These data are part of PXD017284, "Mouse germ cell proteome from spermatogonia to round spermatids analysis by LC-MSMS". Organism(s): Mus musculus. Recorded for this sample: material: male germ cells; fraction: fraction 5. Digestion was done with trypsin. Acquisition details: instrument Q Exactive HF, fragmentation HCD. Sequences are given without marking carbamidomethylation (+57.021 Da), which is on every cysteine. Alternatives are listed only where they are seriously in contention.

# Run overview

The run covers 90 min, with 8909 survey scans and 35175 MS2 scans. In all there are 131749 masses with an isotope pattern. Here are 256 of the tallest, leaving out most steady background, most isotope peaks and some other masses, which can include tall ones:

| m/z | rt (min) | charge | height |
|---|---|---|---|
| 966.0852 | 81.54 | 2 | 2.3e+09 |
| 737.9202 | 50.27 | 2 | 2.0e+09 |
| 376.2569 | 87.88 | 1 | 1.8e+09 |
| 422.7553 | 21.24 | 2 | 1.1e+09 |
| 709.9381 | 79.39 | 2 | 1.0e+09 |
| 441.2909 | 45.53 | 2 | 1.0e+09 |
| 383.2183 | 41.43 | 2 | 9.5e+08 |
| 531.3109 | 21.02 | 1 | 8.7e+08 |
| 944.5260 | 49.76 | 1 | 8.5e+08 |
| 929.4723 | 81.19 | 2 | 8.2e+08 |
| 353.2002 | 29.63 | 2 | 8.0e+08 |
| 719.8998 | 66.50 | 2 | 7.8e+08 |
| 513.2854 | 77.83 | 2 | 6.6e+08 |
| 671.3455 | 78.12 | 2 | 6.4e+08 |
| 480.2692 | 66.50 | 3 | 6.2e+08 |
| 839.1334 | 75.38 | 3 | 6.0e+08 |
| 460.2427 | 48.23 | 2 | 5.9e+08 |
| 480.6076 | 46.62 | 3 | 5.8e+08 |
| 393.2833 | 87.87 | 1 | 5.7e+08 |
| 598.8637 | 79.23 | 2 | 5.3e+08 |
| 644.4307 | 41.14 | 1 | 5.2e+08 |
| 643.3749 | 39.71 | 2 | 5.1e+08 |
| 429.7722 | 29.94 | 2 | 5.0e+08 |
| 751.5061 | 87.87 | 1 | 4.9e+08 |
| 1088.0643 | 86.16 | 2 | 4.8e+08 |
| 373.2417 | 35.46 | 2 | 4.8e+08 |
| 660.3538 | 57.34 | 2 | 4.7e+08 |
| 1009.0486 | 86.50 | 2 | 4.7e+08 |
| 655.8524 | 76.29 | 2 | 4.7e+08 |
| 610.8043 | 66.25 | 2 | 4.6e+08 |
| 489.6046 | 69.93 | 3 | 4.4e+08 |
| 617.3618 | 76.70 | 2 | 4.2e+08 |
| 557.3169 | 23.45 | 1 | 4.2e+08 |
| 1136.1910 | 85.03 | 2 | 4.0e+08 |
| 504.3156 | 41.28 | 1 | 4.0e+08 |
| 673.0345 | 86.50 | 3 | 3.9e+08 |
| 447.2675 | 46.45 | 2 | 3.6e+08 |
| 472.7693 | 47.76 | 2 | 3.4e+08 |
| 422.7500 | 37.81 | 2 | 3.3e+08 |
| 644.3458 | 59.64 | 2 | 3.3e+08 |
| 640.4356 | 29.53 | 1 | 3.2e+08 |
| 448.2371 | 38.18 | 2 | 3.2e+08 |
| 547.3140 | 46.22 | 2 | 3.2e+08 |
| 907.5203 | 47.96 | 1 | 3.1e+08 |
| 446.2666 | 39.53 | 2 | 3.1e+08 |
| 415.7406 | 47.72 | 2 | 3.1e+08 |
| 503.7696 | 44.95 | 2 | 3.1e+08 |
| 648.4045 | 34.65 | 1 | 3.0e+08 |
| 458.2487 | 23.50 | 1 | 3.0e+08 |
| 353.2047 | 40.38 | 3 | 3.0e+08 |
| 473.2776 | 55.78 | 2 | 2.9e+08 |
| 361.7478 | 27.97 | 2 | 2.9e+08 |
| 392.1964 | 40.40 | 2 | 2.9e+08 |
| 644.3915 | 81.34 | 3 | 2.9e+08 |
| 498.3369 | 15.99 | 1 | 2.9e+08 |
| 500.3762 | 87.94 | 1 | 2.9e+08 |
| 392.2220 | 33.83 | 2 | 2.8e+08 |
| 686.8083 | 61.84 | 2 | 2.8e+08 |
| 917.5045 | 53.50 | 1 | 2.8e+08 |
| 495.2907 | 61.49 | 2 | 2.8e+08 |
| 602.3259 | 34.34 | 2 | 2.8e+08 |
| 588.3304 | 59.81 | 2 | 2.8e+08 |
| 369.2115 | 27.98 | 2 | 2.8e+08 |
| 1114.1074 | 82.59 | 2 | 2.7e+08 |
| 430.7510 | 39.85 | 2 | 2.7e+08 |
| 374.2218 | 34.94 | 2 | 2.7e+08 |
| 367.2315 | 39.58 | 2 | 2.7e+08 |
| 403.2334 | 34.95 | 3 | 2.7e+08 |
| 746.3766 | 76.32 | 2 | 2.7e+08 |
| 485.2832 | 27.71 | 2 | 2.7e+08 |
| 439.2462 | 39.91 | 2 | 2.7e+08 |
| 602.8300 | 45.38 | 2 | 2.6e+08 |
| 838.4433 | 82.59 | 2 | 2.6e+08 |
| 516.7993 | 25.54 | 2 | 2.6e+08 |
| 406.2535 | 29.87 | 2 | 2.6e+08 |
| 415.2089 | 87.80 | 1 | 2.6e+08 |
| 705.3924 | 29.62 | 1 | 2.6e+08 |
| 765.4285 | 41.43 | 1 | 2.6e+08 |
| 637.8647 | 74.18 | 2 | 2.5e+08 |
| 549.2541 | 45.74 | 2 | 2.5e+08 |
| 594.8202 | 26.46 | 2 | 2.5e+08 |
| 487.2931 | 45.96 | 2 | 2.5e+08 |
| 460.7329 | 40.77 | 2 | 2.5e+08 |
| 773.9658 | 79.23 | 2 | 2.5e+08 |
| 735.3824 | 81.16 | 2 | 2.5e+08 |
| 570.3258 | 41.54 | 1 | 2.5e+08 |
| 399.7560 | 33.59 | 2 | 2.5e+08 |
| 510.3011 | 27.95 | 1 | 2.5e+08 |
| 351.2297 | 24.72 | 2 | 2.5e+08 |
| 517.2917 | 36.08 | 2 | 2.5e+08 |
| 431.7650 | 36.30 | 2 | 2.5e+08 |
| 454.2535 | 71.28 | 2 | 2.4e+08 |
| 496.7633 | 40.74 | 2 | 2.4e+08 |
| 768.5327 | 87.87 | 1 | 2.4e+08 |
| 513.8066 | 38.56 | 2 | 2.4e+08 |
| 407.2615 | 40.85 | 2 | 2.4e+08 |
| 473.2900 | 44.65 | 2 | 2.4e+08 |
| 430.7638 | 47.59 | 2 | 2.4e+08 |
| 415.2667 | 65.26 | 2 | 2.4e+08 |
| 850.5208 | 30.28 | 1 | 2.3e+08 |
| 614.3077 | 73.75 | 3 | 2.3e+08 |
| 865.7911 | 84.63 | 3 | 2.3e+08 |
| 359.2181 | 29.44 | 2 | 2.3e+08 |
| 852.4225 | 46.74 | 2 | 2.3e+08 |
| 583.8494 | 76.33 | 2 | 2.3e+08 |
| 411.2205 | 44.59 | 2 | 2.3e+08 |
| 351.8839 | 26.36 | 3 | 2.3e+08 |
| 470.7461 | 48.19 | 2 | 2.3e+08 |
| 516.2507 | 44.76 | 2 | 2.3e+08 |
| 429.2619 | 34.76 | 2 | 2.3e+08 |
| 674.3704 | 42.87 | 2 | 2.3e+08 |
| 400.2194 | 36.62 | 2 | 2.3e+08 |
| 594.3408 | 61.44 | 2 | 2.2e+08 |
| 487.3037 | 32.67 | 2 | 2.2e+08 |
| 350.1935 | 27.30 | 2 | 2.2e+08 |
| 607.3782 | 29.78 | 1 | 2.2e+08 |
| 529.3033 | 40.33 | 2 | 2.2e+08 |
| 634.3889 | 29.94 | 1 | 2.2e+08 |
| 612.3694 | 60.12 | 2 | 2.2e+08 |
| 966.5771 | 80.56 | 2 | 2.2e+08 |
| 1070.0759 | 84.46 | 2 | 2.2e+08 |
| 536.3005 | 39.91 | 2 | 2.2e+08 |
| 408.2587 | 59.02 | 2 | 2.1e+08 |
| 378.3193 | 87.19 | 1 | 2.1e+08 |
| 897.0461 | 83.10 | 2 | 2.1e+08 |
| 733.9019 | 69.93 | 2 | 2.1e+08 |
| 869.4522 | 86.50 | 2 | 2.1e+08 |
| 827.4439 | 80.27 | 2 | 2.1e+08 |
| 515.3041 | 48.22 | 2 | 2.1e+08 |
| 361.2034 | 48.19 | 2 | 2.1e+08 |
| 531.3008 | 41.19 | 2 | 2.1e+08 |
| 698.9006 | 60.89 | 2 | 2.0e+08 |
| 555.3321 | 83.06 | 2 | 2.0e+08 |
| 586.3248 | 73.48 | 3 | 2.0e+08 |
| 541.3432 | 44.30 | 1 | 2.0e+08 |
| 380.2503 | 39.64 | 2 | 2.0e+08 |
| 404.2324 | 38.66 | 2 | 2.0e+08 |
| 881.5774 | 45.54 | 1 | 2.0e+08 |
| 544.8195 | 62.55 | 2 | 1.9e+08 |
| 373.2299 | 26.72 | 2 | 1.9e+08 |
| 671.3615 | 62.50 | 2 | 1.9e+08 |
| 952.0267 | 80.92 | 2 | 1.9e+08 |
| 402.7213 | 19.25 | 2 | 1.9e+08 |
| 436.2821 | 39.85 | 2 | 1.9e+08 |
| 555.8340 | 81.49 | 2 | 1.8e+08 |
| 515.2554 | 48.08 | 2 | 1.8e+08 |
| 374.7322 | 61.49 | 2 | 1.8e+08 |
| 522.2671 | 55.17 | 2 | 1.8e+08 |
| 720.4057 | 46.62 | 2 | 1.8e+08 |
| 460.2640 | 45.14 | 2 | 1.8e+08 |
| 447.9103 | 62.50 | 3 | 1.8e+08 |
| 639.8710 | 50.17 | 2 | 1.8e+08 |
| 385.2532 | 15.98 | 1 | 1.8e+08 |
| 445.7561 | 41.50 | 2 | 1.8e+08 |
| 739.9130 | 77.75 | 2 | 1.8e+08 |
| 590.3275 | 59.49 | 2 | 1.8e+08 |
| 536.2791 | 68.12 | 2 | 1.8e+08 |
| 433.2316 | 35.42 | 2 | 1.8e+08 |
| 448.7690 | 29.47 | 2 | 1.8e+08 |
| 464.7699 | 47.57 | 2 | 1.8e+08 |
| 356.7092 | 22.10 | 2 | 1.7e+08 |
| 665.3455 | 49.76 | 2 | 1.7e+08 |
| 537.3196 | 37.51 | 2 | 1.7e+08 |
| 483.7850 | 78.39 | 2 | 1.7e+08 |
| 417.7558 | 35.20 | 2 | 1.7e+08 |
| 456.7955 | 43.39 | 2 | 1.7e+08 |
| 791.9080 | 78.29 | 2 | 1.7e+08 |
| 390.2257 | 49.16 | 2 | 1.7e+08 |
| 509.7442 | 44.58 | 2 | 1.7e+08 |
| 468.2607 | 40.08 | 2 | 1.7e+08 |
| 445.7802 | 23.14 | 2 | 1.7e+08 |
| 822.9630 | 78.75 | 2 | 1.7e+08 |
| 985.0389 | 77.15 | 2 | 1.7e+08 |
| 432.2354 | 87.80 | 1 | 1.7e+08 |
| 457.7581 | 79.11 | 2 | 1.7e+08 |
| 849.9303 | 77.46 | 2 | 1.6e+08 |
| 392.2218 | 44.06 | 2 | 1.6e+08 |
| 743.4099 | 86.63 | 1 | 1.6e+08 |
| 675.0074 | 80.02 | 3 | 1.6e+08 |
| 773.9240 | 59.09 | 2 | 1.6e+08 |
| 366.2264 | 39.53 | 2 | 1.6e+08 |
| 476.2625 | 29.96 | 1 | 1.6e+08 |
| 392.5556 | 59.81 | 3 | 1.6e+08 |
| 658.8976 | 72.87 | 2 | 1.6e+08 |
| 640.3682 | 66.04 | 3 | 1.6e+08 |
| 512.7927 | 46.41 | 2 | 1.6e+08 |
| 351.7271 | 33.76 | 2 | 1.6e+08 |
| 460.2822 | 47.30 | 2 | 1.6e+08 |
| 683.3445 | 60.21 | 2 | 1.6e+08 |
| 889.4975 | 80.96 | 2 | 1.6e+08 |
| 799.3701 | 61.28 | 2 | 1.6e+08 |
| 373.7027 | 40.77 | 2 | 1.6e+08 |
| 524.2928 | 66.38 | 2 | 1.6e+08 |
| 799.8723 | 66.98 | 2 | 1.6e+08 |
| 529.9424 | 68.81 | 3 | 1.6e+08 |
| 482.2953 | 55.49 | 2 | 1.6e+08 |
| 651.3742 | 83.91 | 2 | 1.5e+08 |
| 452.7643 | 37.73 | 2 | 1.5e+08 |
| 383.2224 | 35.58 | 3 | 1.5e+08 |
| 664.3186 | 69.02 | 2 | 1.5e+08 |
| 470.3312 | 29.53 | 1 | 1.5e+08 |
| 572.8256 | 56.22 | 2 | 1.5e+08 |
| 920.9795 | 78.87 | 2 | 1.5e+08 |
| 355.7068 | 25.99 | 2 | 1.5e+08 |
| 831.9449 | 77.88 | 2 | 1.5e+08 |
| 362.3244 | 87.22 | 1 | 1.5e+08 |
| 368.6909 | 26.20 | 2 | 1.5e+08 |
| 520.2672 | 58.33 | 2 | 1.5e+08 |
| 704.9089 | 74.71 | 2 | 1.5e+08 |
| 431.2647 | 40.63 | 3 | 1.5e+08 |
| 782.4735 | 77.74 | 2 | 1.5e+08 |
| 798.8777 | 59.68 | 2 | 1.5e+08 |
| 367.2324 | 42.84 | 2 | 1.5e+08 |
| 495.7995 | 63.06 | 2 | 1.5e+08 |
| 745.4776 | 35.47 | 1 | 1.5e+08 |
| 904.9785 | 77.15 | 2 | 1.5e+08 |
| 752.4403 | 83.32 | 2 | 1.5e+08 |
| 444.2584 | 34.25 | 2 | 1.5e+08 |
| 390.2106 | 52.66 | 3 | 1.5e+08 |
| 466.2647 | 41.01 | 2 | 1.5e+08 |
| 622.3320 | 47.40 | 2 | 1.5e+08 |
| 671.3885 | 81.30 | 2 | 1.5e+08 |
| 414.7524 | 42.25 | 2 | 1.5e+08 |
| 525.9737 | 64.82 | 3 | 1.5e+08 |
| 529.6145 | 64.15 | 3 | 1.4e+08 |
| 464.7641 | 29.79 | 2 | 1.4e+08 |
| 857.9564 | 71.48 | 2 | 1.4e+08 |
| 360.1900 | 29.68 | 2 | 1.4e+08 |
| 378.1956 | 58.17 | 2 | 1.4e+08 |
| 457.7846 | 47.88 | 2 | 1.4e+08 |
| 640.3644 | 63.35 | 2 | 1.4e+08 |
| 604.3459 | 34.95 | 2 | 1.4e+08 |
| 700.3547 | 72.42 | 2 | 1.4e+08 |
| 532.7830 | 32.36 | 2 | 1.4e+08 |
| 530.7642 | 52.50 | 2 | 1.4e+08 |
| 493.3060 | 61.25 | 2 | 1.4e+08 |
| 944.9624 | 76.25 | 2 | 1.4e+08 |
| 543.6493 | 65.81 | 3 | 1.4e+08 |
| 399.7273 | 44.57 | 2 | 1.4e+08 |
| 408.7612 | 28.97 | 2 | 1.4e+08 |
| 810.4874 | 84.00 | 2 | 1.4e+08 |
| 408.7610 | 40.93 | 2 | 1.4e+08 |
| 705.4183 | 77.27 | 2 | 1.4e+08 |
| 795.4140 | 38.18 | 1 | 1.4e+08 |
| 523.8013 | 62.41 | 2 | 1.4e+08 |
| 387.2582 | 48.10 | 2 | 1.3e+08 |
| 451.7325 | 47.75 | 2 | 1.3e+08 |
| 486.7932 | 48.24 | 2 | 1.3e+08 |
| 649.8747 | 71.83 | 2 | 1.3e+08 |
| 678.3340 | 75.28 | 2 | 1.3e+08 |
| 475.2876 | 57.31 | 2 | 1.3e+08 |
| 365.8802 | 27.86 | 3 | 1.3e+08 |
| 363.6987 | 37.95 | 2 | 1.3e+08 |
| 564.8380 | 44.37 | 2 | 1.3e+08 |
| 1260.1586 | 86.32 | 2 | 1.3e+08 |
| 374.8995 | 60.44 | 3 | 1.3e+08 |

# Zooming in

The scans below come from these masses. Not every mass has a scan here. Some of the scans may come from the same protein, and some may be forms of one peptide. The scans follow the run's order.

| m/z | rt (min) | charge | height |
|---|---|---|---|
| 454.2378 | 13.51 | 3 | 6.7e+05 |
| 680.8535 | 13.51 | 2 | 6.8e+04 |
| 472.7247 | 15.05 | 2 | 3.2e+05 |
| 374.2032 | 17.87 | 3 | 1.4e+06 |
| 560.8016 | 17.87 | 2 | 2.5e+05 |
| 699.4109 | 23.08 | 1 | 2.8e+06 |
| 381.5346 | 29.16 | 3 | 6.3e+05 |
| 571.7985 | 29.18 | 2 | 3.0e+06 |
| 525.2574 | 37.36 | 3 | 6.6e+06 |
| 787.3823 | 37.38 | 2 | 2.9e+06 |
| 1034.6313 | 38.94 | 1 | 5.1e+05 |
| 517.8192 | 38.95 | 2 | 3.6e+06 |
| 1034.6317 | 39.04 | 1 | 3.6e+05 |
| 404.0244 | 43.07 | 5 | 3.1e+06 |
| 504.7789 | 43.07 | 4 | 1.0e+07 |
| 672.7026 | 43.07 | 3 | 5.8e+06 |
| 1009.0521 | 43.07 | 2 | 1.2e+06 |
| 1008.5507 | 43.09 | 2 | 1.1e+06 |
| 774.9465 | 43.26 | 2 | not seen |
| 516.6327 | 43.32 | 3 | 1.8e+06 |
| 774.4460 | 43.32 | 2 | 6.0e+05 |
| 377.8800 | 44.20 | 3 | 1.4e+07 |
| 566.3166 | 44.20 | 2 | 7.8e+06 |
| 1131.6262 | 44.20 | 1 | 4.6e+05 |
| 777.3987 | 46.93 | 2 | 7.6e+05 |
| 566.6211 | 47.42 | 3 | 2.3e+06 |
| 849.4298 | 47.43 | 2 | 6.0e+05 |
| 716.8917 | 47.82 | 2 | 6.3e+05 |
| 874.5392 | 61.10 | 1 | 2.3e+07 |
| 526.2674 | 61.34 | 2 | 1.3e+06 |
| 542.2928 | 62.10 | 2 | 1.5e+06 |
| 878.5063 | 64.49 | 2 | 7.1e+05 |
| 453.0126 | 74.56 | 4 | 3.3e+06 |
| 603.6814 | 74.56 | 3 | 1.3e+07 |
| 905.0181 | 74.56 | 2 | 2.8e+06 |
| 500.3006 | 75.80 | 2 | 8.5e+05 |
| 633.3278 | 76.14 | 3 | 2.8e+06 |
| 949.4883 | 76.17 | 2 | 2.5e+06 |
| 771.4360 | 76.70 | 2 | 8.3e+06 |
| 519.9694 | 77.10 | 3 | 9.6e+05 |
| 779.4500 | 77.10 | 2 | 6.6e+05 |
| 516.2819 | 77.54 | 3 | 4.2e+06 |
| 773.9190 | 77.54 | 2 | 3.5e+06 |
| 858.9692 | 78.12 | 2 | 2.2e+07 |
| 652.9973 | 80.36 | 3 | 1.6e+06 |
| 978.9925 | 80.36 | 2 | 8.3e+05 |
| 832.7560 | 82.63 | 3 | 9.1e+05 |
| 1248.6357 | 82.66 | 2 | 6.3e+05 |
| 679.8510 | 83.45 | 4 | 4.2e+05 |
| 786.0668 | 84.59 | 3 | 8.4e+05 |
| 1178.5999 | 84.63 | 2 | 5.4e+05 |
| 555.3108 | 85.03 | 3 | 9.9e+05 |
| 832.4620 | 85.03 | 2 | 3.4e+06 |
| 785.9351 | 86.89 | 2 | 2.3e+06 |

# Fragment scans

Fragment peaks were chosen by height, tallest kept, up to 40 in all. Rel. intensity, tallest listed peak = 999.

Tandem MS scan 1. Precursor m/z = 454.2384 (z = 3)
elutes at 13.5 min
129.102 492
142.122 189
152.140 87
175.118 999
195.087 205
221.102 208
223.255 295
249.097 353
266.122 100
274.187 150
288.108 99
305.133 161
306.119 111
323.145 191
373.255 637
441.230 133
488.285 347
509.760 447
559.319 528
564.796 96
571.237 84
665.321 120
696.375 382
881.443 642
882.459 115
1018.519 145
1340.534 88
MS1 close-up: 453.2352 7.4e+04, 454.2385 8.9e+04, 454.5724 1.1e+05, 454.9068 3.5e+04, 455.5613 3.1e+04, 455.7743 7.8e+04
Annotated peaks: 175.118 y1, 274.187 y2, 373.255 y3, 488.285 y4, 559.319 y5, 696.375 y6, 881.443 y8, 441.230 y8(2+), 1018.519 y9, 509.760 y9(2+), 195.087 int. HG, 266.122 int. QH, 323.145 int. QHG
ID: ITQHGQHADVVR (0.99)

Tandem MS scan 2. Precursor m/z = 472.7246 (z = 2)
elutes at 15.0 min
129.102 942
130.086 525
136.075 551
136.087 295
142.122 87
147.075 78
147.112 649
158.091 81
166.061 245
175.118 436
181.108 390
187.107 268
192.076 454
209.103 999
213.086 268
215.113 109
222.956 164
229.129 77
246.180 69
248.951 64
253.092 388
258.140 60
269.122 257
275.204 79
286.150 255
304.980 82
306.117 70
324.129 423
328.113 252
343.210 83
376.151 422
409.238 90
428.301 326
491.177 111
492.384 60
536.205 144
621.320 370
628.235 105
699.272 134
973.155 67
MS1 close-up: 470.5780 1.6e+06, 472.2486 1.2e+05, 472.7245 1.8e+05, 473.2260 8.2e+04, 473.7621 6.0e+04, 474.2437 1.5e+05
Annotated peaks: 147.112 y1, 246.180 y2, 409.238 y3, 621.320 y5, 209.103 b2, 324.129 b3, 536.205 b5, 699.272 b6, 129.102 y1-H2O, 130.086 y1-NH3, 306.117 b3-H2O, 181.108 a2, 213.086 int. DP, 253.092 int. HD, 328.113 int. DPD, 376.151 int. PDY, 491.177 int. DPDY, 136.075 imm. Y
ID: AHDPDYVK (0.98)

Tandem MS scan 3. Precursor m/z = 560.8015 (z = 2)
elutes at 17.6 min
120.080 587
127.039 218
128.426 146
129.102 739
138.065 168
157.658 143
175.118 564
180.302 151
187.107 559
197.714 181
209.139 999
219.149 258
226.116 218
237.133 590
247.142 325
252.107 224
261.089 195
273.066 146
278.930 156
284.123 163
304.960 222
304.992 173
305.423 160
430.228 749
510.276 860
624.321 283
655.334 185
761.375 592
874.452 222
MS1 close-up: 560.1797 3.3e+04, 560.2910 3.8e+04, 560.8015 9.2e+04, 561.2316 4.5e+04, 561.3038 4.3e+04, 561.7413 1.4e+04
Annotated peaks: 175.118 y1, 510.276 y4, 624.321 y5, 761.375 y6, 874.452 y7, 247.142 b2, 219.149 a2, 120.080 imm. F
ID: VFIHNPHTR (0.99)

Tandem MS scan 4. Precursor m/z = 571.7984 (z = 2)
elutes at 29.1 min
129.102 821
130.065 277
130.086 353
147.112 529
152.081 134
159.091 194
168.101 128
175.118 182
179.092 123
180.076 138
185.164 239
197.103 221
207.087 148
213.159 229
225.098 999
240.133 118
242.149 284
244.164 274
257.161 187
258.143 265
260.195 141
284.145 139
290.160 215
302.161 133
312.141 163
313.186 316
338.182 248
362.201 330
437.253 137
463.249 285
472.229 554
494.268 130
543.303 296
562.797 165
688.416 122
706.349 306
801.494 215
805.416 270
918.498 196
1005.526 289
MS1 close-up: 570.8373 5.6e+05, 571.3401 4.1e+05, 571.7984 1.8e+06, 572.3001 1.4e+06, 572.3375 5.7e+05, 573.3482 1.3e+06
Annotated peaks: 147.112 y1, 362.201 y3, 463.249 y4, 706.349 y6, 805.416 y7, 918.498 y8, 1005.526 y9, 225.098 b2, 338.182 b3, 437.253 b4, 494.268 b5, 129.102 y1-H2O, 130.086 y1-NH3, 257.161 y2-H2O, 258.143 y2-NH3, 207.087 b2-H2O, 197.103 a2, 562.797 precursor-H2O(2+), 185.164 int. IV-CO, 213.159 int. IV, 159.091 imm. W
ID: HSIVGWTSQK (0.99)

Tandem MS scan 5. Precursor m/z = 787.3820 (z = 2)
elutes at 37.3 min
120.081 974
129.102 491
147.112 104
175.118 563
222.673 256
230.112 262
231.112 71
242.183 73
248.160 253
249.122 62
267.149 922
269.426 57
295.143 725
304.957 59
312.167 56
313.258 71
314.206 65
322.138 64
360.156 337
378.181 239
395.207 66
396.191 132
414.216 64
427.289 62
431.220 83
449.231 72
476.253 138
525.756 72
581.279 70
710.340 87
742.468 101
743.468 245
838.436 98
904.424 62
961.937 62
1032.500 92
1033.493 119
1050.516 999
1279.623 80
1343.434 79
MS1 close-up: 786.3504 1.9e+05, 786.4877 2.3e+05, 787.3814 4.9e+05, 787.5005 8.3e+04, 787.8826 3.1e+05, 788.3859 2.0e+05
Annotated peaks: 147.112 y1, 248.160 y2, 449.231 y4, 710.340 y6, 838.436 y7, 1050.516 y9, 525.756 y9(2+), 1279.623 y11, 295.143 b2, 396.191 b3, 129.102 y1-H2O, 431.220 y4-H2O, 1032.500 y9-H2O, 1033.493 y9-NH3, 581.279 y10-NH3(2+), 378.181 b3-H2O, 267.149 a2, 230.112 int. TQ, 231.112 int. FT-H2O, 249.122 int. FT, 120.081 imm. F
ID: FFTQPDKNFSNTK (0.99)

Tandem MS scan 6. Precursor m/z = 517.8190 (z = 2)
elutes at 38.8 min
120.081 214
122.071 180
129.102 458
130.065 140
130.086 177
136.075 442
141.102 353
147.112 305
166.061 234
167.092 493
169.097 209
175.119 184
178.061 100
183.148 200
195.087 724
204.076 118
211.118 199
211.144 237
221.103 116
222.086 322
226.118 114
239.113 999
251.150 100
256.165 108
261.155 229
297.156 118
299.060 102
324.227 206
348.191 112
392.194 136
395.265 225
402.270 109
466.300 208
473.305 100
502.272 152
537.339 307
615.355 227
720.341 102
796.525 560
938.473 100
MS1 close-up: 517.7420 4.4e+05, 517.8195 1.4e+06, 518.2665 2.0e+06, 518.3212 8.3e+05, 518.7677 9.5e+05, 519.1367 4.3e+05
Annotated peaks: 147.112 y1, 402.270 y4, 473.305 y5, 796.525 y8, 239.113 b2, 129.102 y1-H2O, 130.086 y1-NH3, 221.103 b2-H2O, 615.355 b6-H2O, 211.118 a2, 256.165 int. LAA, 324.227 int. PLL, 395.265 int. PLLA, 466.300 int. PLLAA, 537.339 int. PLLAAA
ID: THPLLAAALK (0.90)

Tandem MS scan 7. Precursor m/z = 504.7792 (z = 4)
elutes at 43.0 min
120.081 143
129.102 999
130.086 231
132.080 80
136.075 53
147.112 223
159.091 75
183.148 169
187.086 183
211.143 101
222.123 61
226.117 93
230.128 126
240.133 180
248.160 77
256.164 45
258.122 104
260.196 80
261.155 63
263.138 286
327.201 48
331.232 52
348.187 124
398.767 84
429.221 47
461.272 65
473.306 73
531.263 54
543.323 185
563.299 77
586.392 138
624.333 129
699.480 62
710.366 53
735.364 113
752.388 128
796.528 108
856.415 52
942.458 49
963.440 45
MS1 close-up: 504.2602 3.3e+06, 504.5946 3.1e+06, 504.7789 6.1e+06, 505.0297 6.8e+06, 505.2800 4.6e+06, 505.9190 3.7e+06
Compared with scan 6, this peptide measures about 981.46 Da heavier. The peaks in common include scan 6's y1, y5 and y8.
Annotated peaks: 147.112 y1, 260.196 y2, 331.232 y3, 473.306 y5, 586.392 y6, 699.480 y7, 796.528 y8, 398.767 y8(2+), 129.102 y1-H2O, 130.086 y1-NH3, 240.133 b2-H2O, 327.201 a3, 256.164 int. LAA, 120.081 imm. F
ID: EKPQQHSFTHPLLAAALK (0.90)

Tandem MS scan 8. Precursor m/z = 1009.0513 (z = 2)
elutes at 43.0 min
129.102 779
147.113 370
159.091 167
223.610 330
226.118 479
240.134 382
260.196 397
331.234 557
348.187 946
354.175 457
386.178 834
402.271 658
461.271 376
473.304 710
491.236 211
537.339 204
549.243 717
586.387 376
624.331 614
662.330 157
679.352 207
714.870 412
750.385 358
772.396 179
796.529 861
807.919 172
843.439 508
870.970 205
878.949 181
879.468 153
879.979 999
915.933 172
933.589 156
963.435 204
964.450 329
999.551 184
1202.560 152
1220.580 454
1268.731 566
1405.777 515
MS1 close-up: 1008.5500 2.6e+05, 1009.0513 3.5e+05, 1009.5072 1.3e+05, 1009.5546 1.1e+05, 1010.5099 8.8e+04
Annotated peaks: 147.113 y1, 260.196 y2, 331.234 y3, 402.271 y4, 473.304 y5, 586.387 y6, 796.529 y8, 933.589 y9, 1268.731 y12, 1405.777 y13, 879.979 y16(2+), 1220.580 b10, 772.396 b13(2+), 807.919 b14(2+), 843.439 b15(2+), 878.949 b16(2+), 129.102 y1-H2O, 870.970 y16-H2O(2+), 240.134 b2-H2O, 964.450 b8-H2O, 1202.560 b10-H2O, 999.551 precursor-H2O(2+), 226.118 int. PQ, 354.175 int. PQQ, 386.178 int. FTH, 491.236 int. PQQH, 537.339 int. PLLAAA
ID: EKPQQHSFTHPLLAAALK isolated at M+1 (0.99)

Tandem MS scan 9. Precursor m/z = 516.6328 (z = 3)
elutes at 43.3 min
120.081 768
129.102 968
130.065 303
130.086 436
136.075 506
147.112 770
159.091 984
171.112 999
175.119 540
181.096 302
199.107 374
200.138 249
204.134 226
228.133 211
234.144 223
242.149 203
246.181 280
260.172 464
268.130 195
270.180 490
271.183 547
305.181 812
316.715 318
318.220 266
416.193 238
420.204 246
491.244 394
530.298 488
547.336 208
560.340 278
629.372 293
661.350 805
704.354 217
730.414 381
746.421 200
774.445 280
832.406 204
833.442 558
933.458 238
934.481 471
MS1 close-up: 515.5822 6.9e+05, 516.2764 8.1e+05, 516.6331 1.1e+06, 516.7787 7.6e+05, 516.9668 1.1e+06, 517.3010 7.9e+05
Annotated peaks: 147.112 y1, 204.134 y2, 305.181 y3, 420.204 y4, 491.244 y5, 661.350 y7, 547.336 b5, 129.102 y1-H2O, 130.086 y1-NH3, 774.445 precursor(2+), 242.149 int. GIA
ID: HKAPIINIGIADTGK (0.99)

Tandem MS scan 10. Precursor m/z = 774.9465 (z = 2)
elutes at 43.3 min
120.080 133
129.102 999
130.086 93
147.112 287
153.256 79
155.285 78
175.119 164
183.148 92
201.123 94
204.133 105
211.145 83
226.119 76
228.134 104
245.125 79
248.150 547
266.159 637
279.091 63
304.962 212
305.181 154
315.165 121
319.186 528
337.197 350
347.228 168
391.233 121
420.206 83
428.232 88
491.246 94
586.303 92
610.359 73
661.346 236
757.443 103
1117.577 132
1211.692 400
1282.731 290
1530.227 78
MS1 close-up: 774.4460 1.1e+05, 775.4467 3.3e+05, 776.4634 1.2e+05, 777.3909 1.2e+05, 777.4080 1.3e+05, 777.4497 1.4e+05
Annotated peaks: 147.112 y1, 204.133 y2, 305.181 y3, 420.206 y4, 491.246 y5, 661.346 y7, 1211.692 y12, 1282.731 y13, 266.159 b2, 337.197 b3, 129.102 y1-H2O, 130.086 y1-NH3, 248.150 b2-H2O, 319.186 b3-H2O, 183.148 int. PI-CO, 211.145 int. PI, 228.134 int. IN
ID: HKAPIINIGIADTGK isolated at M+1 (0.99)

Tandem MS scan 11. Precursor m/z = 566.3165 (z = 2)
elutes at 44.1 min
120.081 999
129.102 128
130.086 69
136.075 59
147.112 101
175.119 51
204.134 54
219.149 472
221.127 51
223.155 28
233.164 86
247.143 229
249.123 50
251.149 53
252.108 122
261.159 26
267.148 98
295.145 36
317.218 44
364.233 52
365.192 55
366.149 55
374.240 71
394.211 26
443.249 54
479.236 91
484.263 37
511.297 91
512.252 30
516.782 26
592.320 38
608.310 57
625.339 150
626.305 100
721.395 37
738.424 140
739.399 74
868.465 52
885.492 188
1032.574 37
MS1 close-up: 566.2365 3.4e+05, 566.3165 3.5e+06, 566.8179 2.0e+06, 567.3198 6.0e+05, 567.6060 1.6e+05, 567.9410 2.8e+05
Annotated peaks: 147.112 y1, 374.240 y3, 511.297 y4, 625.339 y5, 738.424 y6, 885.492 y7, 443.249 y7(2+), 516.782 y8(2+), 247.143 b2, 394.211 b3, 129.102 y1-H2O, 130.086 y1-NH3, 608.310 y5-NH3, 721.395 y6-NH3, 868.465 y7-NH3, 484.263 b8-H2O(2+), 219.149 a2, 233.164 int. FI-CO, 252.108 int. NH, 261.159 int. FI, 267.148 int. FF-CO, 295.145 int. FF, 365.192 int. INH, 366.149 int. NHN, 479.236 int. INHN, 120.081 imm. F
ID: VFFINHNIK (0.99)

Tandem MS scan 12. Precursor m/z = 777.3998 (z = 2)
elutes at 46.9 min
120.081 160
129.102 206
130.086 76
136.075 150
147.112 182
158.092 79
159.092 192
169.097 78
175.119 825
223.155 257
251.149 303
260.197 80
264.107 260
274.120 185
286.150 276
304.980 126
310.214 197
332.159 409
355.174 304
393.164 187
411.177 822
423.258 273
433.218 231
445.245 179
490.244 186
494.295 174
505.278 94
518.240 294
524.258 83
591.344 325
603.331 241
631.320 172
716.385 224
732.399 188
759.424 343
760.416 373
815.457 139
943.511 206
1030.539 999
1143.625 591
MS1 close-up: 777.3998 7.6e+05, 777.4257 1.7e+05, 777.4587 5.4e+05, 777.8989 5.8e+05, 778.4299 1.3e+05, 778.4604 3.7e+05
Annotated peaks: 175.119 y1, 716.385 y5, 815.457 y6, 943.511 y7, 1030.539 y8, 1143.625 y9, 274.120 b2, 411.177 b3, 524.258 b4, 158.092 y1-NH3, 393.164 b3-H2O, 223.155 int. HL-CO, 251.149 int. HL, 136.075 imm. Y, 159.092 imm. W
ID: SWHLSQVYLQHR (0.99)

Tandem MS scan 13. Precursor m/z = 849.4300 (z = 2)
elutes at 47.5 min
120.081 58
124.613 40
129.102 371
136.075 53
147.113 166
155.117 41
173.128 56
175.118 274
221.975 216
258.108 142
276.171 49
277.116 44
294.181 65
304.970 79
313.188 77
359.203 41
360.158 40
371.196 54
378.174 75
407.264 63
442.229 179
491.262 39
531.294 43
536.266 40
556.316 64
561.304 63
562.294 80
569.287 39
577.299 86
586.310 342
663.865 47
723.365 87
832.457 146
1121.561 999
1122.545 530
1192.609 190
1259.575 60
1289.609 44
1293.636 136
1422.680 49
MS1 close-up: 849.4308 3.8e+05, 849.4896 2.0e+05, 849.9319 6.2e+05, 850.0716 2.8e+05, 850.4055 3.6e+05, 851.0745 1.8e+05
Annotated peaks: 175.118 y1, 586.310 y5, 723.365 y6, 1121.561 y10, 1192.609 y11, 1293.636 y12, 1422.680 y13, 276.171 b2, 577.299 b5, 569.287 y5-NH3, 277.116 int. FE, 536.266 int. PGMIH, 120.081 imm. F
ID: KFETAPGMIHPGAWR (0.99)

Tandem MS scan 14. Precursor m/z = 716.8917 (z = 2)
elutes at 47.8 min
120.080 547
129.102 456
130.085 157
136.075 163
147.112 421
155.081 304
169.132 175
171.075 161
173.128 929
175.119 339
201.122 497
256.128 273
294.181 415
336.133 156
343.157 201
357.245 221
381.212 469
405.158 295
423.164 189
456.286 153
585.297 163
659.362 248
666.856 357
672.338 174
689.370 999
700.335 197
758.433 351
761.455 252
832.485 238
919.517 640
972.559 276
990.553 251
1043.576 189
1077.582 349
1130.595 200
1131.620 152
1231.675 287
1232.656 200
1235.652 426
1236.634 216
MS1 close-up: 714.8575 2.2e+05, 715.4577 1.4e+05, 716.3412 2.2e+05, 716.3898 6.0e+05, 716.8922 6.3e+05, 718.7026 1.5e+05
Annotated peaks: none made
ID: not identified

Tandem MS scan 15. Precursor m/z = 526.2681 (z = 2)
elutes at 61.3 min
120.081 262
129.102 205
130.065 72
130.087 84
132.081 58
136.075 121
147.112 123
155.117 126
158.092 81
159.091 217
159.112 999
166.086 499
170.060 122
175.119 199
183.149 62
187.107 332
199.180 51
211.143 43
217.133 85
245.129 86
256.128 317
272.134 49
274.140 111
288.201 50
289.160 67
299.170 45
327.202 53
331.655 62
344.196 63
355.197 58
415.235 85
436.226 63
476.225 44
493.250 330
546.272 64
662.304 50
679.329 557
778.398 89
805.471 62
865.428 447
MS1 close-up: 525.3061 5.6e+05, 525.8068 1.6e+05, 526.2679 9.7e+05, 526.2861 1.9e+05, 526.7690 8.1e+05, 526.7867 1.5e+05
Annotated peaks: 175.119 y1, 289.160 y3, 436.226 y4, 493.250 y5, 679.329 y6, 778.398 y7, 865.428 y8, 187.107 b2, 274.140 b3, 158.092 y1-NH3, 272.134 y3-NH3, 476.225 y5-NH3, 662.304 y6-NH3, 331.655 y6-NH3(2+), 256.128 b3-H2O, 355.197 b4-H2O, 159.112 a2, 120.081 imm. F, 159.091 imm. W
ID: SVSVWGFGGR (0.99)

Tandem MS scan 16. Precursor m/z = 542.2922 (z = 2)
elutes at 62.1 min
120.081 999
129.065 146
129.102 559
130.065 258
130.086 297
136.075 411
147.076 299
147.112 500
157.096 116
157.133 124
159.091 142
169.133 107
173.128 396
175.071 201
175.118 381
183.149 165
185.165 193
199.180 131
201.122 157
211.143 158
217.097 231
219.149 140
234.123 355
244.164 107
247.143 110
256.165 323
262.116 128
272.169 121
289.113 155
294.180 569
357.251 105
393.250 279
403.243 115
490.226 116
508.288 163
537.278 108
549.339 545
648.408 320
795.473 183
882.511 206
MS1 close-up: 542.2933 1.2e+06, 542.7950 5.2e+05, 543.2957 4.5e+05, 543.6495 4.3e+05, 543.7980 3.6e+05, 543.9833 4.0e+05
Annotated peaks: 147.112 y1, 294.180 y2, 393.250 y3, 549.339 y5, 648.408 y6, 795.473 y7, 175.071 b2, 289.113 b3, 129.102 y1-H2O, 130.086 y1-NH3, 147.076 a2, 157.096 int. VG, 219.149 int. FV-CO, 234.123 int. NF-CO, 247.143 int. FV, 256.165 int. VGV, 262.116 int. NF, 120.081 imm. F
ID: SSNFVGVVFK (0.99)

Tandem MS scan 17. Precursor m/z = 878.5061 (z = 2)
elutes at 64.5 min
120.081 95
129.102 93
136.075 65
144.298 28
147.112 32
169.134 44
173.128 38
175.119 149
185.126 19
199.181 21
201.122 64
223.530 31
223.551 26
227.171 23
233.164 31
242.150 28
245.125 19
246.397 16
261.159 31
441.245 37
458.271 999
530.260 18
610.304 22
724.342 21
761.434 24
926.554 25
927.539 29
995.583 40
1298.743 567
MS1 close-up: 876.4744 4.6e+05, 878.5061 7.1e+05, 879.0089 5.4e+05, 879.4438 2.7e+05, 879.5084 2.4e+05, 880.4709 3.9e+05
Annotated peaks: 175.119 y1, 458.271 y4, 995.583 y9, 201.122 b2, 761.434 b6, 1298.743 b11, 245.125 y2-NH3, 441.245 y4-NH3, 173.128 a2, 242.150 int. LQ, 136.075 imm. Y
ID: TVLQYRPVLIDPVSR (0.90)

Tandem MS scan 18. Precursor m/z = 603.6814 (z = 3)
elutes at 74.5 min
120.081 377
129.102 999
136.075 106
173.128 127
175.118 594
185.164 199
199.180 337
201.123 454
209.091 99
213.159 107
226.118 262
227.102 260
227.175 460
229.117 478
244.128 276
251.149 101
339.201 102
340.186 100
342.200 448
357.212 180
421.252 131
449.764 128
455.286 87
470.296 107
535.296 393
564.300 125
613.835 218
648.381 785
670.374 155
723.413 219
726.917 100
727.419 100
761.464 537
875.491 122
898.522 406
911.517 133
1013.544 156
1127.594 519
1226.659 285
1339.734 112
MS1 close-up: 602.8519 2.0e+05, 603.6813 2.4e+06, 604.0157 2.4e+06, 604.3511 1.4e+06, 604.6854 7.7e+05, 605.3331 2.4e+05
Annotated peaks: 175.118 y1, 421.252 y3, 535.296 y4, 648.381 y5, 761.464 y6, 898.522 y7, 449.764 y7(2+), 1013.544 y8, 1127.594 y9, 564.300 y9(2+), 1226.659 y10, 613.835 y10(2+), 1339.734 y11, 670.374 y11(2+), 726.917 y12(2+), 244.128 b2, 357.212 b3, 470.296 b4, 911.517 b8, 226.118 b2-H2O, 227.102 b2-NH3, 339.201 b3-H2O, 340.186 b3-NH3, 185.164 int. LV-CO, 199.180 int. IL-CO, 201.123 int. DI-CO, 213.159 int. LV, 227.175 int. IL, 229.117 int. DI, 251.149 int. HL, 342.200 int. DIL, 455.286 int. DILL, 120.081 imm. F, 727.419 y12(2+) isotope
ID: KDILLVNDHLLNFVR (0.99)

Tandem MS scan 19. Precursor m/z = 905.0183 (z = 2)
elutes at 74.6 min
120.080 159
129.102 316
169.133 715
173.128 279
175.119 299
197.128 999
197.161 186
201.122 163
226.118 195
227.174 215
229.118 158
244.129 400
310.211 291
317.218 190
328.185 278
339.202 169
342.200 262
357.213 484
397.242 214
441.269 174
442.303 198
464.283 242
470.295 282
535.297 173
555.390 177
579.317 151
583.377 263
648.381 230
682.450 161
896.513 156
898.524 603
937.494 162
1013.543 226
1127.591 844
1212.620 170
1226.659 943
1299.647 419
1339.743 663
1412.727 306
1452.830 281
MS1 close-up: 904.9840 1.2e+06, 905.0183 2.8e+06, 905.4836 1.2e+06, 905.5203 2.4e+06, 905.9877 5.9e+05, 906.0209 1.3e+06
The same neutral mass as scan 18, at another charge and at about the same time. Shared peaks include that scan's y1, y4, y5, y7, y8, y9, y10 and y11.
Annotated peaks: 175.119 y1, 535.297 y4, 648.381 y5, 898.524 y7, 1013.543 y8, 1127.591 y9, 1226.659 y10, 1339.743 y11, 1452.830 y12, 244.129 b2, 357.213 b3, 470.295 b4, 583.377 b5, 682.450 b6, 226.118 b2-H2O, 339.202 b3-H2O, 442.303 a4, 896.513 precursor-NH3(2+), 227.174 int. IL, 229.118 int. DI, 342.200 int. DIL, 120.080 imm. F
ID: KDILLVNDHLLNFVR (0.99)
Likely also present: SIPVISSTSSASLSTLMK (2+), giving 201.122 b2, 397.242 b4, 579.317 y5, 937.494 y9, 1299.647 y13, 1412.727 y14

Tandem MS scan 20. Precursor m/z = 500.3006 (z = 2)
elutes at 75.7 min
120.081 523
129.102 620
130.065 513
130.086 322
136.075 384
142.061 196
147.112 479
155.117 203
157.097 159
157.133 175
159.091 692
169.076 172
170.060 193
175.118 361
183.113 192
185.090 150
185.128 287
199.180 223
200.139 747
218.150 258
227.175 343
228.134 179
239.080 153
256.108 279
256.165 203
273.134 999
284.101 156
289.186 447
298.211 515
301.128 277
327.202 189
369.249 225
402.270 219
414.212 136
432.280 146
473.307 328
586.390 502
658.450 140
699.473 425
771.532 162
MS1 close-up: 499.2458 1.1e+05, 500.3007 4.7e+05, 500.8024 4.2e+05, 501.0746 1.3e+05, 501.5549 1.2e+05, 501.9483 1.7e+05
Annotated peaks: 147.112 y1, 218.150 y2, 289.186 y3, 402.270 y4, 473.307 y5, 586.390 y6, 699.473 y7, 301.128 b2, 414.212 b3, 129.102 y1-H2O, 130.086 y1-NH3, 200.139 y2-H2O, 284.101 b2-NH3, 273.134 a2, 157.133 int. LA-CO, 185.128 int. LA, 199.180 int. LL-CO, 227.175 int. LL, 256.165 int. AIA, 298.211 int. LLA, 327.202 int. AIAA, 369.249 int. LAIA, 159.091 imm. W
ID: NWLLAIAAK (0.99)

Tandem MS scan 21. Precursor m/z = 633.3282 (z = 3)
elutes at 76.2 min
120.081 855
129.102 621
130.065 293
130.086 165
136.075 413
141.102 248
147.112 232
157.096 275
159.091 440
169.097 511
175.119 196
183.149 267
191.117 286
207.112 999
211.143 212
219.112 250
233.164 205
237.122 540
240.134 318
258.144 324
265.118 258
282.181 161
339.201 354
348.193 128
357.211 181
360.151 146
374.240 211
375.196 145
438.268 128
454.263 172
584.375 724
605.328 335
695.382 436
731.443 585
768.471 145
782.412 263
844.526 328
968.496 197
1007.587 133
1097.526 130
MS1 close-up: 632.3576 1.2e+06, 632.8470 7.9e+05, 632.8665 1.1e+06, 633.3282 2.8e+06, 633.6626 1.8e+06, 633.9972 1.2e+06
Annotated peaks: 147.112 y1, 374.240 y3, 695.382 y6, 348.193 y6(2+), 782.412 y7, 968.496 y8, 1097.526 y9, 129.102 y1-H2O, 130.086 y1-NH3, 357.211 y3-NH3, 207.112 a2, 282.181 int. PAI, 454.263 int. PAITA, 120.081 imm. F, 159.091 imm. W
ID: SFPAITALEWSPSHNLK (0.90)
Likely also present: GVTYLFPIQVK (2+), giving 157.096 b2, 258.144 b3, 584.375 y5, 731.443 y6, 844.526 y7, 1007.587 y8

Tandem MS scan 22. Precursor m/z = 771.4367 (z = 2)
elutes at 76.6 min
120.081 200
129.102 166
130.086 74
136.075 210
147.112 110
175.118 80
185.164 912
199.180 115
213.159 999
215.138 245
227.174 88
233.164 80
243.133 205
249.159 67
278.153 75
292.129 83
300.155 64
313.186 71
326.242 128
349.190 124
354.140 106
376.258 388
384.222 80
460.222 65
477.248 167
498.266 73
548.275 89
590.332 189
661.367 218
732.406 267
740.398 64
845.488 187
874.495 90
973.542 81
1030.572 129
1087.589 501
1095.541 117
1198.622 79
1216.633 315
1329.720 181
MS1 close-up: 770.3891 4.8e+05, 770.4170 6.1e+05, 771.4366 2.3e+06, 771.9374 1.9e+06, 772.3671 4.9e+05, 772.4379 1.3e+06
Annotated peaks: 147.112 y1, 278.153 y2, 349.190 y3, 477.248 y4, 590.332 y5, 661.367 y6, 732.406 y7, 845.488 y8, 973.542 y10, 1030.572 y11, 1087.589 y12, 1216.633 y13, 1329.720 y14, 213.159 b2, 326.242 b3, 129.102 y1-H2O, 130.086 y1-NH3, 460.222 y4-NH3, 1198.622 y13-H2O, 185.164 a2, 199.180 int. II-CO, 215.138 int. IE-CO, 227.174 int. II, 243.133 int. IE, 300.155 int. IEG, 313.186 int. ALQ, 384.222 int. AALQ
ID: VIIEGGGALAALQAMK (0.99)

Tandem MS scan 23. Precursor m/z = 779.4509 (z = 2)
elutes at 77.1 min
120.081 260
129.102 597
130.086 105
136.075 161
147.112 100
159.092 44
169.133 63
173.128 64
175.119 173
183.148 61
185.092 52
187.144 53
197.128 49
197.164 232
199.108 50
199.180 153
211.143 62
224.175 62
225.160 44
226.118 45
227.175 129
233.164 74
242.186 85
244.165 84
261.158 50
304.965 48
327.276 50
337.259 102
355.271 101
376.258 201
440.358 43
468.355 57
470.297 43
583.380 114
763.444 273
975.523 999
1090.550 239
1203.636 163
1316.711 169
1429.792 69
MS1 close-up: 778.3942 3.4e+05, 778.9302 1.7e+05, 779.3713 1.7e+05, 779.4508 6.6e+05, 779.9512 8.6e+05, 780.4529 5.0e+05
Annotated peaks: 175.119 y1, 763.444 y6, 975.523 y8, 1090.550 y9, 1203.636 y10, 1316.711 y11, 1429.792 y12, 242.186 b2, 355.271 b3, 468.355 b4, 583.380 b5, 224.175 b2-H2O, 225.160 b2-NH3, 337.259 b3-H2O, 327.276 a3, 440.358 a4, 199.180 int. LL-CO, 227.175 int. LL, 120.081 imm. F
ID: KLLLDPDFSLLQR (0.99)

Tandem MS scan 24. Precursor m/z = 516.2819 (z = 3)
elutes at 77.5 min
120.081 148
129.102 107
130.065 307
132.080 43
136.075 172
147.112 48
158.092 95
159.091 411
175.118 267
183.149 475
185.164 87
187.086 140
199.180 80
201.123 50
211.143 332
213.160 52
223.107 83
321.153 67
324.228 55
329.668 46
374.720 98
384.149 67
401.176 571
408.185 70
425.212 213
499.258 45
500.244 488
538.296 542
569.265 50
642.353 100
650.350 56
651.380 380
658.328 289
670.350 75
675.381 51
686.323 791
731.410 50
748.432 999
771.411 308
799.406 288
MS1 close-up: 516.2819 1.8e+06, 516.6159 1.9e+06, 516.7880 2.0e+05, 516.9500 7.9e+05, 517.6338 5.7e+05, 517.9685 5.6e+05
Annotated peaks: 175.118 y1, 425.212 y3, 538.296 y4, 651.380 y5, 748.432 y6, 374.720 y6(2+), 401.176 b3, 500.244 b4, 686.323 b5, 799.406 b6, 158.092 y1-NH3, 321.153 y2-NH3, 408.185 y3-NH3, 731.410 y6-NH3, 384.149 b3-NH3, 658.328 a5, 771.411 a6, 183.149 int. LP-CO, 201.123 int. IS, 211.143 int. LP, 324.228 int. LPL, 136.075 imm. Y, 159.091 imm. W
ID: REDVWLPLISYR (0.99)

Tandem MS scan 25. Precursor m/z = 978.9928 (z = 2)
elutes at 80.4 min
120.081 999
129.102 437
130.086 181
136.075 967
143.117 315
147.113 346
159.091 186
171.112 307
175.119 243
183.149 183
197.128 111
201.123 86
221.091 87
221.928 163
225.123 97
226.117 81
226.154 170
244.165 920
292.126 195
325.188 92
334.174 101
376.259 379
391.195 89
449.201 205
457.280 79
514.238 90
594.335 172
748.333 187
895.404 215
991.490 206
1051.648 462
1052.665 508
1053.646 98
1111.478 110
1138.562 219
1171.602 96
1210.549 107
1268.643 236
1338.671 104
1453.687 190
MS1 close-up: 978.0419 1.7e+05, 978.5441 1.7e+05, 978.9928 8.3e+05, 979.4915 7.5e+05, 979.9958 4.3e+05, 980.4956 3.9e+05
Annotated peaks: 147.113 y1, 244.165 y2, 457.280 y4, 594.335 y5, 991.490 y8, 1138.562 y9, 1338.671 y11, 1453.687 y12, 171.112 b2, 334.174 b3, 391.195 b4, 129.102 y1-H2O, 130.086 y1-NH3, 226.154 y2-H2O, 143.117 a2, 197.128 int. VP, 201.123 int. SL, 221.091 int. YG, 292.126 int. AYG, 449.201 int. YGID, 514.238 int. YHNV, 120.081 imm. F, 136.075 imm. Y
ID: VAYGIDSLFSFYHNVPK (0.99)

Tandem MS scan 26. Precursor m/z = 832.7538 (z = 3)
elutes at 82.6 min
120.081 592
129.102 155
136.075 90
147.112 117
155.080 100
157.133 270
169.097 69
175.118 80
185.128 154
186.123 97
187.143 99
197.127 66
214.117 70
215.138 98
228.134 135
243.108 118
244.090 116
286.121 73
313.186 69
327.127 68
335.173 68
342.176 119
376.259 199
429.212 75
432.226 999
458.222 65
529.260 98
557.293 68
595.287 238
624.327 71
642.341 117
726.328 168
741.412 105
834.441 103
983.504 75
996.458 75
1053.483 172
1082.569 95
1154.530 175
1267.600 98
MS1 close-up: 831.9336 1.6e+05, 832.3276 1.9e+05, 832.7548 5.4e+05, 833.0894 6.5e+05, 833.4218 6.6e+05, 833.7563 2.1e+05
Annotated peaks: 147.112 y1, 335.173 y3, 432.226 y4, 595.287 y5, 726.328 y6, 996.458 y9, 1053.483 y10, 1154.530 y11, 1267.600 y12, 185.128 b2, 313.186 b3, 529.260 b5, 642.341 b6, 741.412 b7, 983.504 b9, 1082.569 b10, 129.102 y1-H2O, 624.327 b6-H2O, 157.133 a2, 155.080 int. PG, 186.123 int. NV-CO, 187.143 int. TL-CO, 197.127 int. TL-H2O, 214.117 int. NV, 215.138 int. TL, 228.134 int. VQ, 243.108 int. QN, 244.090 int. QD, 286.121 int. PGM, 342.176 int. VQN, 458.222 int. IQDT, 120.081 imm. F, 136.075 imm. Y
ID: AIQDTLVQNVFLTGGNVMYPGMK (0.99)

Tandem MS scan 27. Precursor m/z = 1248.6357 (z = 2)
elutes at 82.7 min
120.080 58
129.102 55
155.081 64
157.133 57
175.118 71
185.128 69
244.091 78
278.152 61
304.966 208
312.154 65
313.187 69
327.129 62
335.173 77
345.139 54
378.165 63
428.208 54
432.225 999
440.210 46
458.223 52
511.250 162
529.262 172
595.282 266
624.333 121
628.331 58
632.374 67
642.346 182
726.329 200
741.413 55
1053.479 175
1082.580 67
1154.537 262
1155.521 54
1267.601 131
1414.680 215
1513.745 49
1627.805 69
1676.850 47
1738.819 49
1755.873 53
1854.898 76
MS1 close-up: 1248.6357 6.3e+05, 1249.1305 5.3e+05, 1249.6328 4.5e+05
The same neutral mass as scan 26, in a different charge state and at about the same time. Shared peaks include scan 26's b10, y3, y4, y5, y6, y10, y11 and y12.
Annotated peaks: 278.152 y2, 335.173 y3, 432.225 y4, 595.282 y5, 726.329 y6, 1053.479 y10, 1154.537 y11, 1267.601 y12, 1414.680 y13, 1513.745 y14, 1627.805 y15, 1755.873 y16, 1854.898 y17, 185.128 b2, 313.187 b3, 428.208 b4, 529.262 b5, 642.346 b6, 741.413 b7, 1082.580 b10, 129.102 y1-H2O, 1738.819 y16-NH3, 511.250 b5-H2O, 624.333 b6-H2O, 157.133 a2, 155.081 int. PG, 244.091 int. QD, 327.129 int. QDT-H2O, 345.139 int. QDT, 458.223 int. IQDT, 120.080 imm. F
ID: AIQDTLVQNVFLTGGNVMYPGMK (0.90)

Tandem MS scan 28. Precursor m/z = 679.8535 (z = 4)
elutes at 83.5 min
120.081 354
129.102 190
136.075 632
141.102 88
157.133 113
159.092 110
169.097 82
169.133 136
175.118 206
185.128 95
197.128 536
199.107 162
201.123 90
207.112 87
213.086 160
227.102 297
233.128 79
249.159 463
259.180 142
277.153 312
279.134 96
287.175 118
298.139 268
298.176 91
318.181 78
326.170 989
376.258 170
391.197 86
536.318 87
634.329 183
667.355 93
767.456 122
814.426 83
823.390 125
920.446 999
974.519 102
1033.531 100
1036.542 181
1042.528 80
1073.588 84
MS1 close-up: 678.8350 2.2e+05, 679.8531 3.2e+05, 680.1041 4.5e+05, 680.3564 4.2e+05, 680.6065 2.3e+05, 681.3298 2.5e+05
Annotated peaks: 175.118 y1, 536.318 y4, 667.355 y5, 814.426 y6, 1042.528 y8, 1036.542 y17(2+), 277.153 b2, 249.159 a2, 298.139 int. APE, 120.081 imm. F, 136.075 imm. Y
ID: IYAPEAPYTSPDKLKDIFMFITR (0.90)

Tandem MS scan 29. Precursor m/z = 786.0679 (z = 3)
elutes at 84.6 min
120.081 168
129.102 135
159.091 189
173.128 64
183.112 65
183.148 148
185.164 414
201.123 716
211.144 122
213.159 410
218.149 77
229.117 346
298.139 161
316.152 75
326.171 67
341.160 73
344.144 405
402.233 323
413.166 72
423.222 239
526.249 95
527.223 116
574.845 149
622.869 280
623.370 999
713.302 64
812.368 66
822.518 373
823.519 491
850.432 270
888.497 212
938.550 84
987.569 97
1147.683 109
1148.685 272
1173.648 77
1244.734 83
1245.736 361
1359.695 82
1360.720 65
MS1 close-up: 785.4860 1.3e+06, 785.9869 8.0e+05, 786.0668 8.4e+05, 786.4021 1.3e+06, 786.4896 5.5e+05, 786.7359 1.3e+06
Annotated peaks: 218.149 y2, 402.233 y4, 888.497 y9, 987.569 y10, 1173.648 y11, 1359.695 y13, 850.432 y16(2+), 229.117 b2, 344.144 b3, 129.102 y1-H2O, 526.249 b5-H2O, 201.123 a2, 316.152 a3, 341.160 int. PGW, 527.223 int. PGWGE, 713.302 int. PGWGEW, 159.091 imm. W
ID: DLDLSLPGWGEWVGMGLKPSAK (0.90)

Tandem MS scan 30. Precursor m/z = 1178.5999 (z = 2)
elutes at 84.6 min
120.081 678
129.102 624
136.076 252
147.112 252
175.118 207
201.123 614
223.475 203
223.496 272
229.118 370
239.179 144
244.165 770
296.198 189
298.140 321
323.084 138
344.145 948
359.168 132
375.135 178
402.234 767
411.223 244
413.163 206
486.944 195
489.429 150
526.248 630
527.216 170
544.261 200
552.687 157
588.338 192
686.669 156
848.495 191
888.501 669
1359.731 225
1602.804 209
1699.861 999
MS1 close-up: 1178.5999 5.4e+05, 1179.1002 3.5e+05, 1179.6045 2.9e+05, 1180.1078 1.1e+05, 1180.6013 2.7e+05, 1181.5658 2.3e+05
The same neutral mass as scan 29, in a different charge state and at about the same time. Recurring here: that scan's b2, b3, y4 and y9.
Annotated peaks: 147.112 y1, 402.234 y4, 888.501 y9, 1602.804 y15, 1699.861 y16, 229.118 b2, 344.145 b3, 544.261 b5, 129.102 y1-H2O, 526.248 b5-H2O, 201.123 a2
ID: DLDLSLPGWGEWVGMGLKPSAK (0.90)

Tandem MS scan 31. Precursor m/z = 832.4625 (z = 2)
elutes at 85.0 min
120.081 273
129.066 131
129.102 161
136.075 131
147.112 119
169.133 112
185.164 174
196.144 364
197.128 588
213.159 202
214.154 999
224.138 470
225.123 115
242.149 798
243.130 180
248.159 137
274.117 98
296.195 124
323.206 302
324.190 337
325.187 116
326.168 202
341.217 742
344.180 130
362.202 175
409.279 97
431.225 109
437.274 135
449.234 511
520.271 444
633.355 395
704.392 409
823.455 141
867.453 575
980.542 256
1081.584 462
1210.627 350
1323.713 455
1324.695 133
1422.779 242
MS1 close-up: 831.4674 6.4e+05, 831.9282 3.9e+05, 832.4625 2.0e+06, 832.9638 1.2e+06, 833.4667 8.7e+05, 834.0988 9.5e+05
Annotated peaks: 147.112 y1, 248.159 y2, 362.202 y3, 449.234 y4, 520.271 y5, 633.355 y6, 704.392 y7, 867.453 y8, 980.542 y9, 1081.584 y10, 1210.627 y11, 1323.713 y12, 1422.779 y13, 242.149 b2, 341.217 b3, 129.102 y1-H2O, 431.225 y4-H2O, 224.138 b2-H2O, 225.123 b2-NH3, 323.206 b3-H2O, 324.190 b3-NH3, 437.274 b4-NH3, 214.154 a2, 823.455 precursor-H2O(2+), 185.164 int. LV-CO, 213.159 int. LV, 326.168 int. LET-H2O, 344.180 int. LET, 136.075 imm. Y
ID: QLVLETLYALASNTK (0.99)

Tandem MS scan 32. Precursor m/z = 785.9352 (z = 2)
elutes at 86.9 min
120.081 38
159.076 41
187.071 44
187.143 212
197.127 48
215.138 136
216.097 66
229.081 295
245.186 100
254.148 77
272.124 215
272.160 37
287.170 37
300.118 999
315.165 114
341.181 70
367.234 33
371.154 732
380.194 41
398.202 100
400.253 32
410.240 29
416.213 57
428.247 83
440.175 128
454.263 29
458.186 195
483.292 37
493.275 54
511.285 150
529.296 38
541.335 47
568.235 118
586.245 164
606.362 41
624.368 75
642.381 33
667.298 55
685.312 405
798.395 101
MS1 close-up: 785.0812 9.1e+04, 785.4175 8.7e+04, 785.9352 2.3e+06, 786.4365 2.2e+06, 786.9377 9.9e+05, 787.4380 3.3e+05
Annotated peaks: none made
ID: unassigned

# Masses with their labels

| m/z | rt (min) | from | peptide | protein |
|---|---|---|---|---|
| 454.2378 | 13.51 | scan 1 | ITQHGQHADVVR | Armc6 |
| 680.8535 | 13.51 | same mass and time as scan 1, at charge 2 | ITQHGQHADVVR | Armc6 |
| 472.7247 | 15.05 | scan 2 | AHDPDYVK | Pds5b |
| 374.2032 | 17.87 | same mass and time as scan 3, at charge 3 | VFIHNPHTR | Bbs2 |
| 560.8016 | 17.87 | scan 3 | VFIHNPHTR | Bbs2 |
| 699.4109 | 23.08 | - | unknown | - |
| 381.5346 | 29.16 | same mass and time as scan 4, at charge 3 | HSIVGWTSQK | Dtl |
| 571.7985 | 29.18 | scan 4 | HSIVGWTSQK | Dtl |
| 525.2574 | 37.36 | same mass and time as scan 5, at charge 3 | FFTQPDKNFSNTK | Pds5b |
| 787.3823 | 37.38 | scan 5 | FFTQPDKNFSNTK | Pds5b |
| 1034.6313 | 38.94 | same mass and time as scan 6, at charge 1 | THPLLAAALK | Tbl2 |
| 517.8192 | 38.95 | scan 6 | THPLLAAALK | Tbl2 |
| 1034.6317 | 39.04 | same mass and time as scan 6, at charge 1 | THPLLAAALK | Tbl2 |
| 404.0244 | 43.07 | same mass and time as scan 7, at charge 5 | EKPQQHSFTHPLLAAALK | Tbl2 |
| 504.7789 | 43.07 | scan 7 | EKPQQHSFTHPLLAAALK | Tbl2 |
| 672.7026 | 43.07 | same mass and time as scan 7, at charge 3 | EKPQQHSFTHPLLAAALK | Tbl2 |
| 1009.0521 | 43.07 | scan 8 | EKPQQHSFTHPLLAAALK isolated at M+1 | Tbl2 |
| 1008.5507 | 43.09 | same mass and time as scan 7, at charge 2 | EKPQQHSFTHPLLAAALK | Tbl2 |
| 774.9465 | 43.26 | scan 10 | HKAPIINIGIADTGK isolated at M+1 | Tbl2 |
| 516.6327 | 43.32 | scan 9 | HKAPIINIGIADTGK | Tbl2 |
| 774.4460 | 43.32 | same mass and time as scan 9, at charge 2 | HKAPIINIGIADTGK | Tbl2 |
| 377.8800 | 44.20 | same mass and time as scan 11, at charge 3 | VFFINHNIK | Nedd4 |
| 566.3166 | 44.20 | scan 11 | VFFINHNIK | Nedd4 |
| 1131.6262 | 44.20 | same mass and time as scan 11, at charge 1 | VFFINHNIK | Nedd4 |
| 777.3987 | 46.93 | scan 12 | SWHLSQVYLQHR | Naglu |
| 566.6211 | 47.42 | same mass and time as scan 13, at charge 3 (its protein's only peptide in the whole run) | KFETAPGMIHPGAWR | Ubap2l (rests on one peptide) |
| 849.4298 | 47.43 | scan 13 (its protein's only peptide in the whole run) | KFETAPGMIHPGAWR | Ubap2l (rests on one peptide) |
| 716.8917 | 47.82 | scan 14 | unknown | - |
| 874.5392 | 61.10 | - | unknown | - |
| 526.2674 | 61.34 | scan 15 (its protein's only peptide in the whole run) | SVSVWGFGGR | Qtrt2 (rests on one peptide) |
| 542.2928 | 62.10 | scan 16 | SSNFVGVVFK | Abca5 |
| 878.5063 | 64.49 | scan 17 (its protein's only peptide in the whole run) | TVLQYRPVLIDPVSR | Rbm12b1 (or a close relative) (rests on one peptide) |
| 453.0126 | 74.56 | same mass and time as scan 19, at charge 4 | KDILLVNDHLLNFVR | Pds5b |
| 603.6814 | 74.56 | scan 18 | KDILLVNDHLLNFVR | Pds5b |
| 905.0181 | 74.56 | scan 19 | KDILLVNDHLLNFVR | Pds5b |
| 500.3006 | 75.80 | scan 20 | NWLLAIAAK | Dtl |
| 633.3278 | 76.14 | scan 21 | SFPAITALEWSPSHNLK | Wdr11 |
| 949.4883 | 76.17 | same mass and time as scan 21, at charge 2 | SFPAITALEWSPSHNLK | Wdr11 |
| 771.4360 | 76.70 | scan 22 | VIIEGGGALAALQAMK | Armc6 |
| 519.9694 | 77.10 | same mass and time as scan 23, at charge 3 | KLLLDPDFSLLQR | Wdr11 |
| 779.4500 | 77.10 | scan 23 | KLLLDPDFSLLQR | Wdr11 |
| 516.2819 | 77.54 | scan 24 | REDVWLPLISYR | Stag1 |
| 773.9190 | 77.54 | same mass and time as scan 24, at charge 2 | REDVWLPLISYR | Stag1 |
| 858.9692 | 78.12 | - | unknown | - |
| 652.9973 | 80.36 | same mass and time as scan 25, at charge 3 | VAYGIDSLFSFYHNVPK | Actr5 |
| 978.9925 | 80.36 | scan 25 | VAYGIDSLFSFYHNVPK | Actr5 |
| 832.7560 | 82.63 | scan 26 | AIQDTLVQNVFLTGGNVMYPGMK | Actr5 |
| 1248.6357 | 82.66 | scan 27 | AIQDTLVQNVFLTGGNVMYPGMK | Actr5 |
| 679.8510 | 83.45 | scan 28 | IYAPEAPYTSPDKLKDIFMFITR | Pds5b |
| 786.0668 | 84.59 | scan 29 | DLDLSLPGWGEWVGMGLKPSAK | Utp14b |
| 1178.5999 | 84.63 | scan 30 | DLDLSLPGWGEWVGMGLKPSAK | Utp14b |
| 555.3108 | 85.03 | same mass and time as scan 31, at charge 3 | QLVLETLYALASNTK | Dnajc13 |
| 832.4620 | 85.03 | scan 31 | QLVLETLYALASNTK | Dnajc13 |
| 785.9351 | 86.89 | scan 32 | unknown | - |

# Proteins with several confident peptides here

- Scans 1 and 22: 2 peptides of Armadillo repeat-containing protein 6 (Armc6, Q8BNU0). These scans cover residues 204-215 and 374-389 of its 468 residues.
- Scans 2, 5, 18, 19 and 28: 4 peptides of Sister chromatid cohesion protein PDS5 homolog B (Pds5b, Q4VA53). These scans cover residues 90-112, 380-394, 1000-1007 and 1097-1109 of its 1446 residues.
- Scans 4 and 20: 2 peptides of Denticleless protein homolog (Dtl, Q3TLR7). These scans cover residues 402-411 and 660-668 of its 729 residues.
- Scans 6, 7, 8, 9 and 10: 3 peptides of Transducin beta-like protein 2 (Tbl2, Q9R099). These scans cover residues 66-83 and 183-197 of its 442 residues.
- Scans 21 and 23: 2 peptides of WD repeat-containing protein 11 (Wdr11, Q8K1X1). These scans cover residues 608-624 and 899-911 of its 1223 residues.
- Scans 25, 26 and 27: 2 peptides of Actin-related protein 5 (Actr5, Q80US4). These scans cover residues 161-177 and 483-505 of its 605 residues.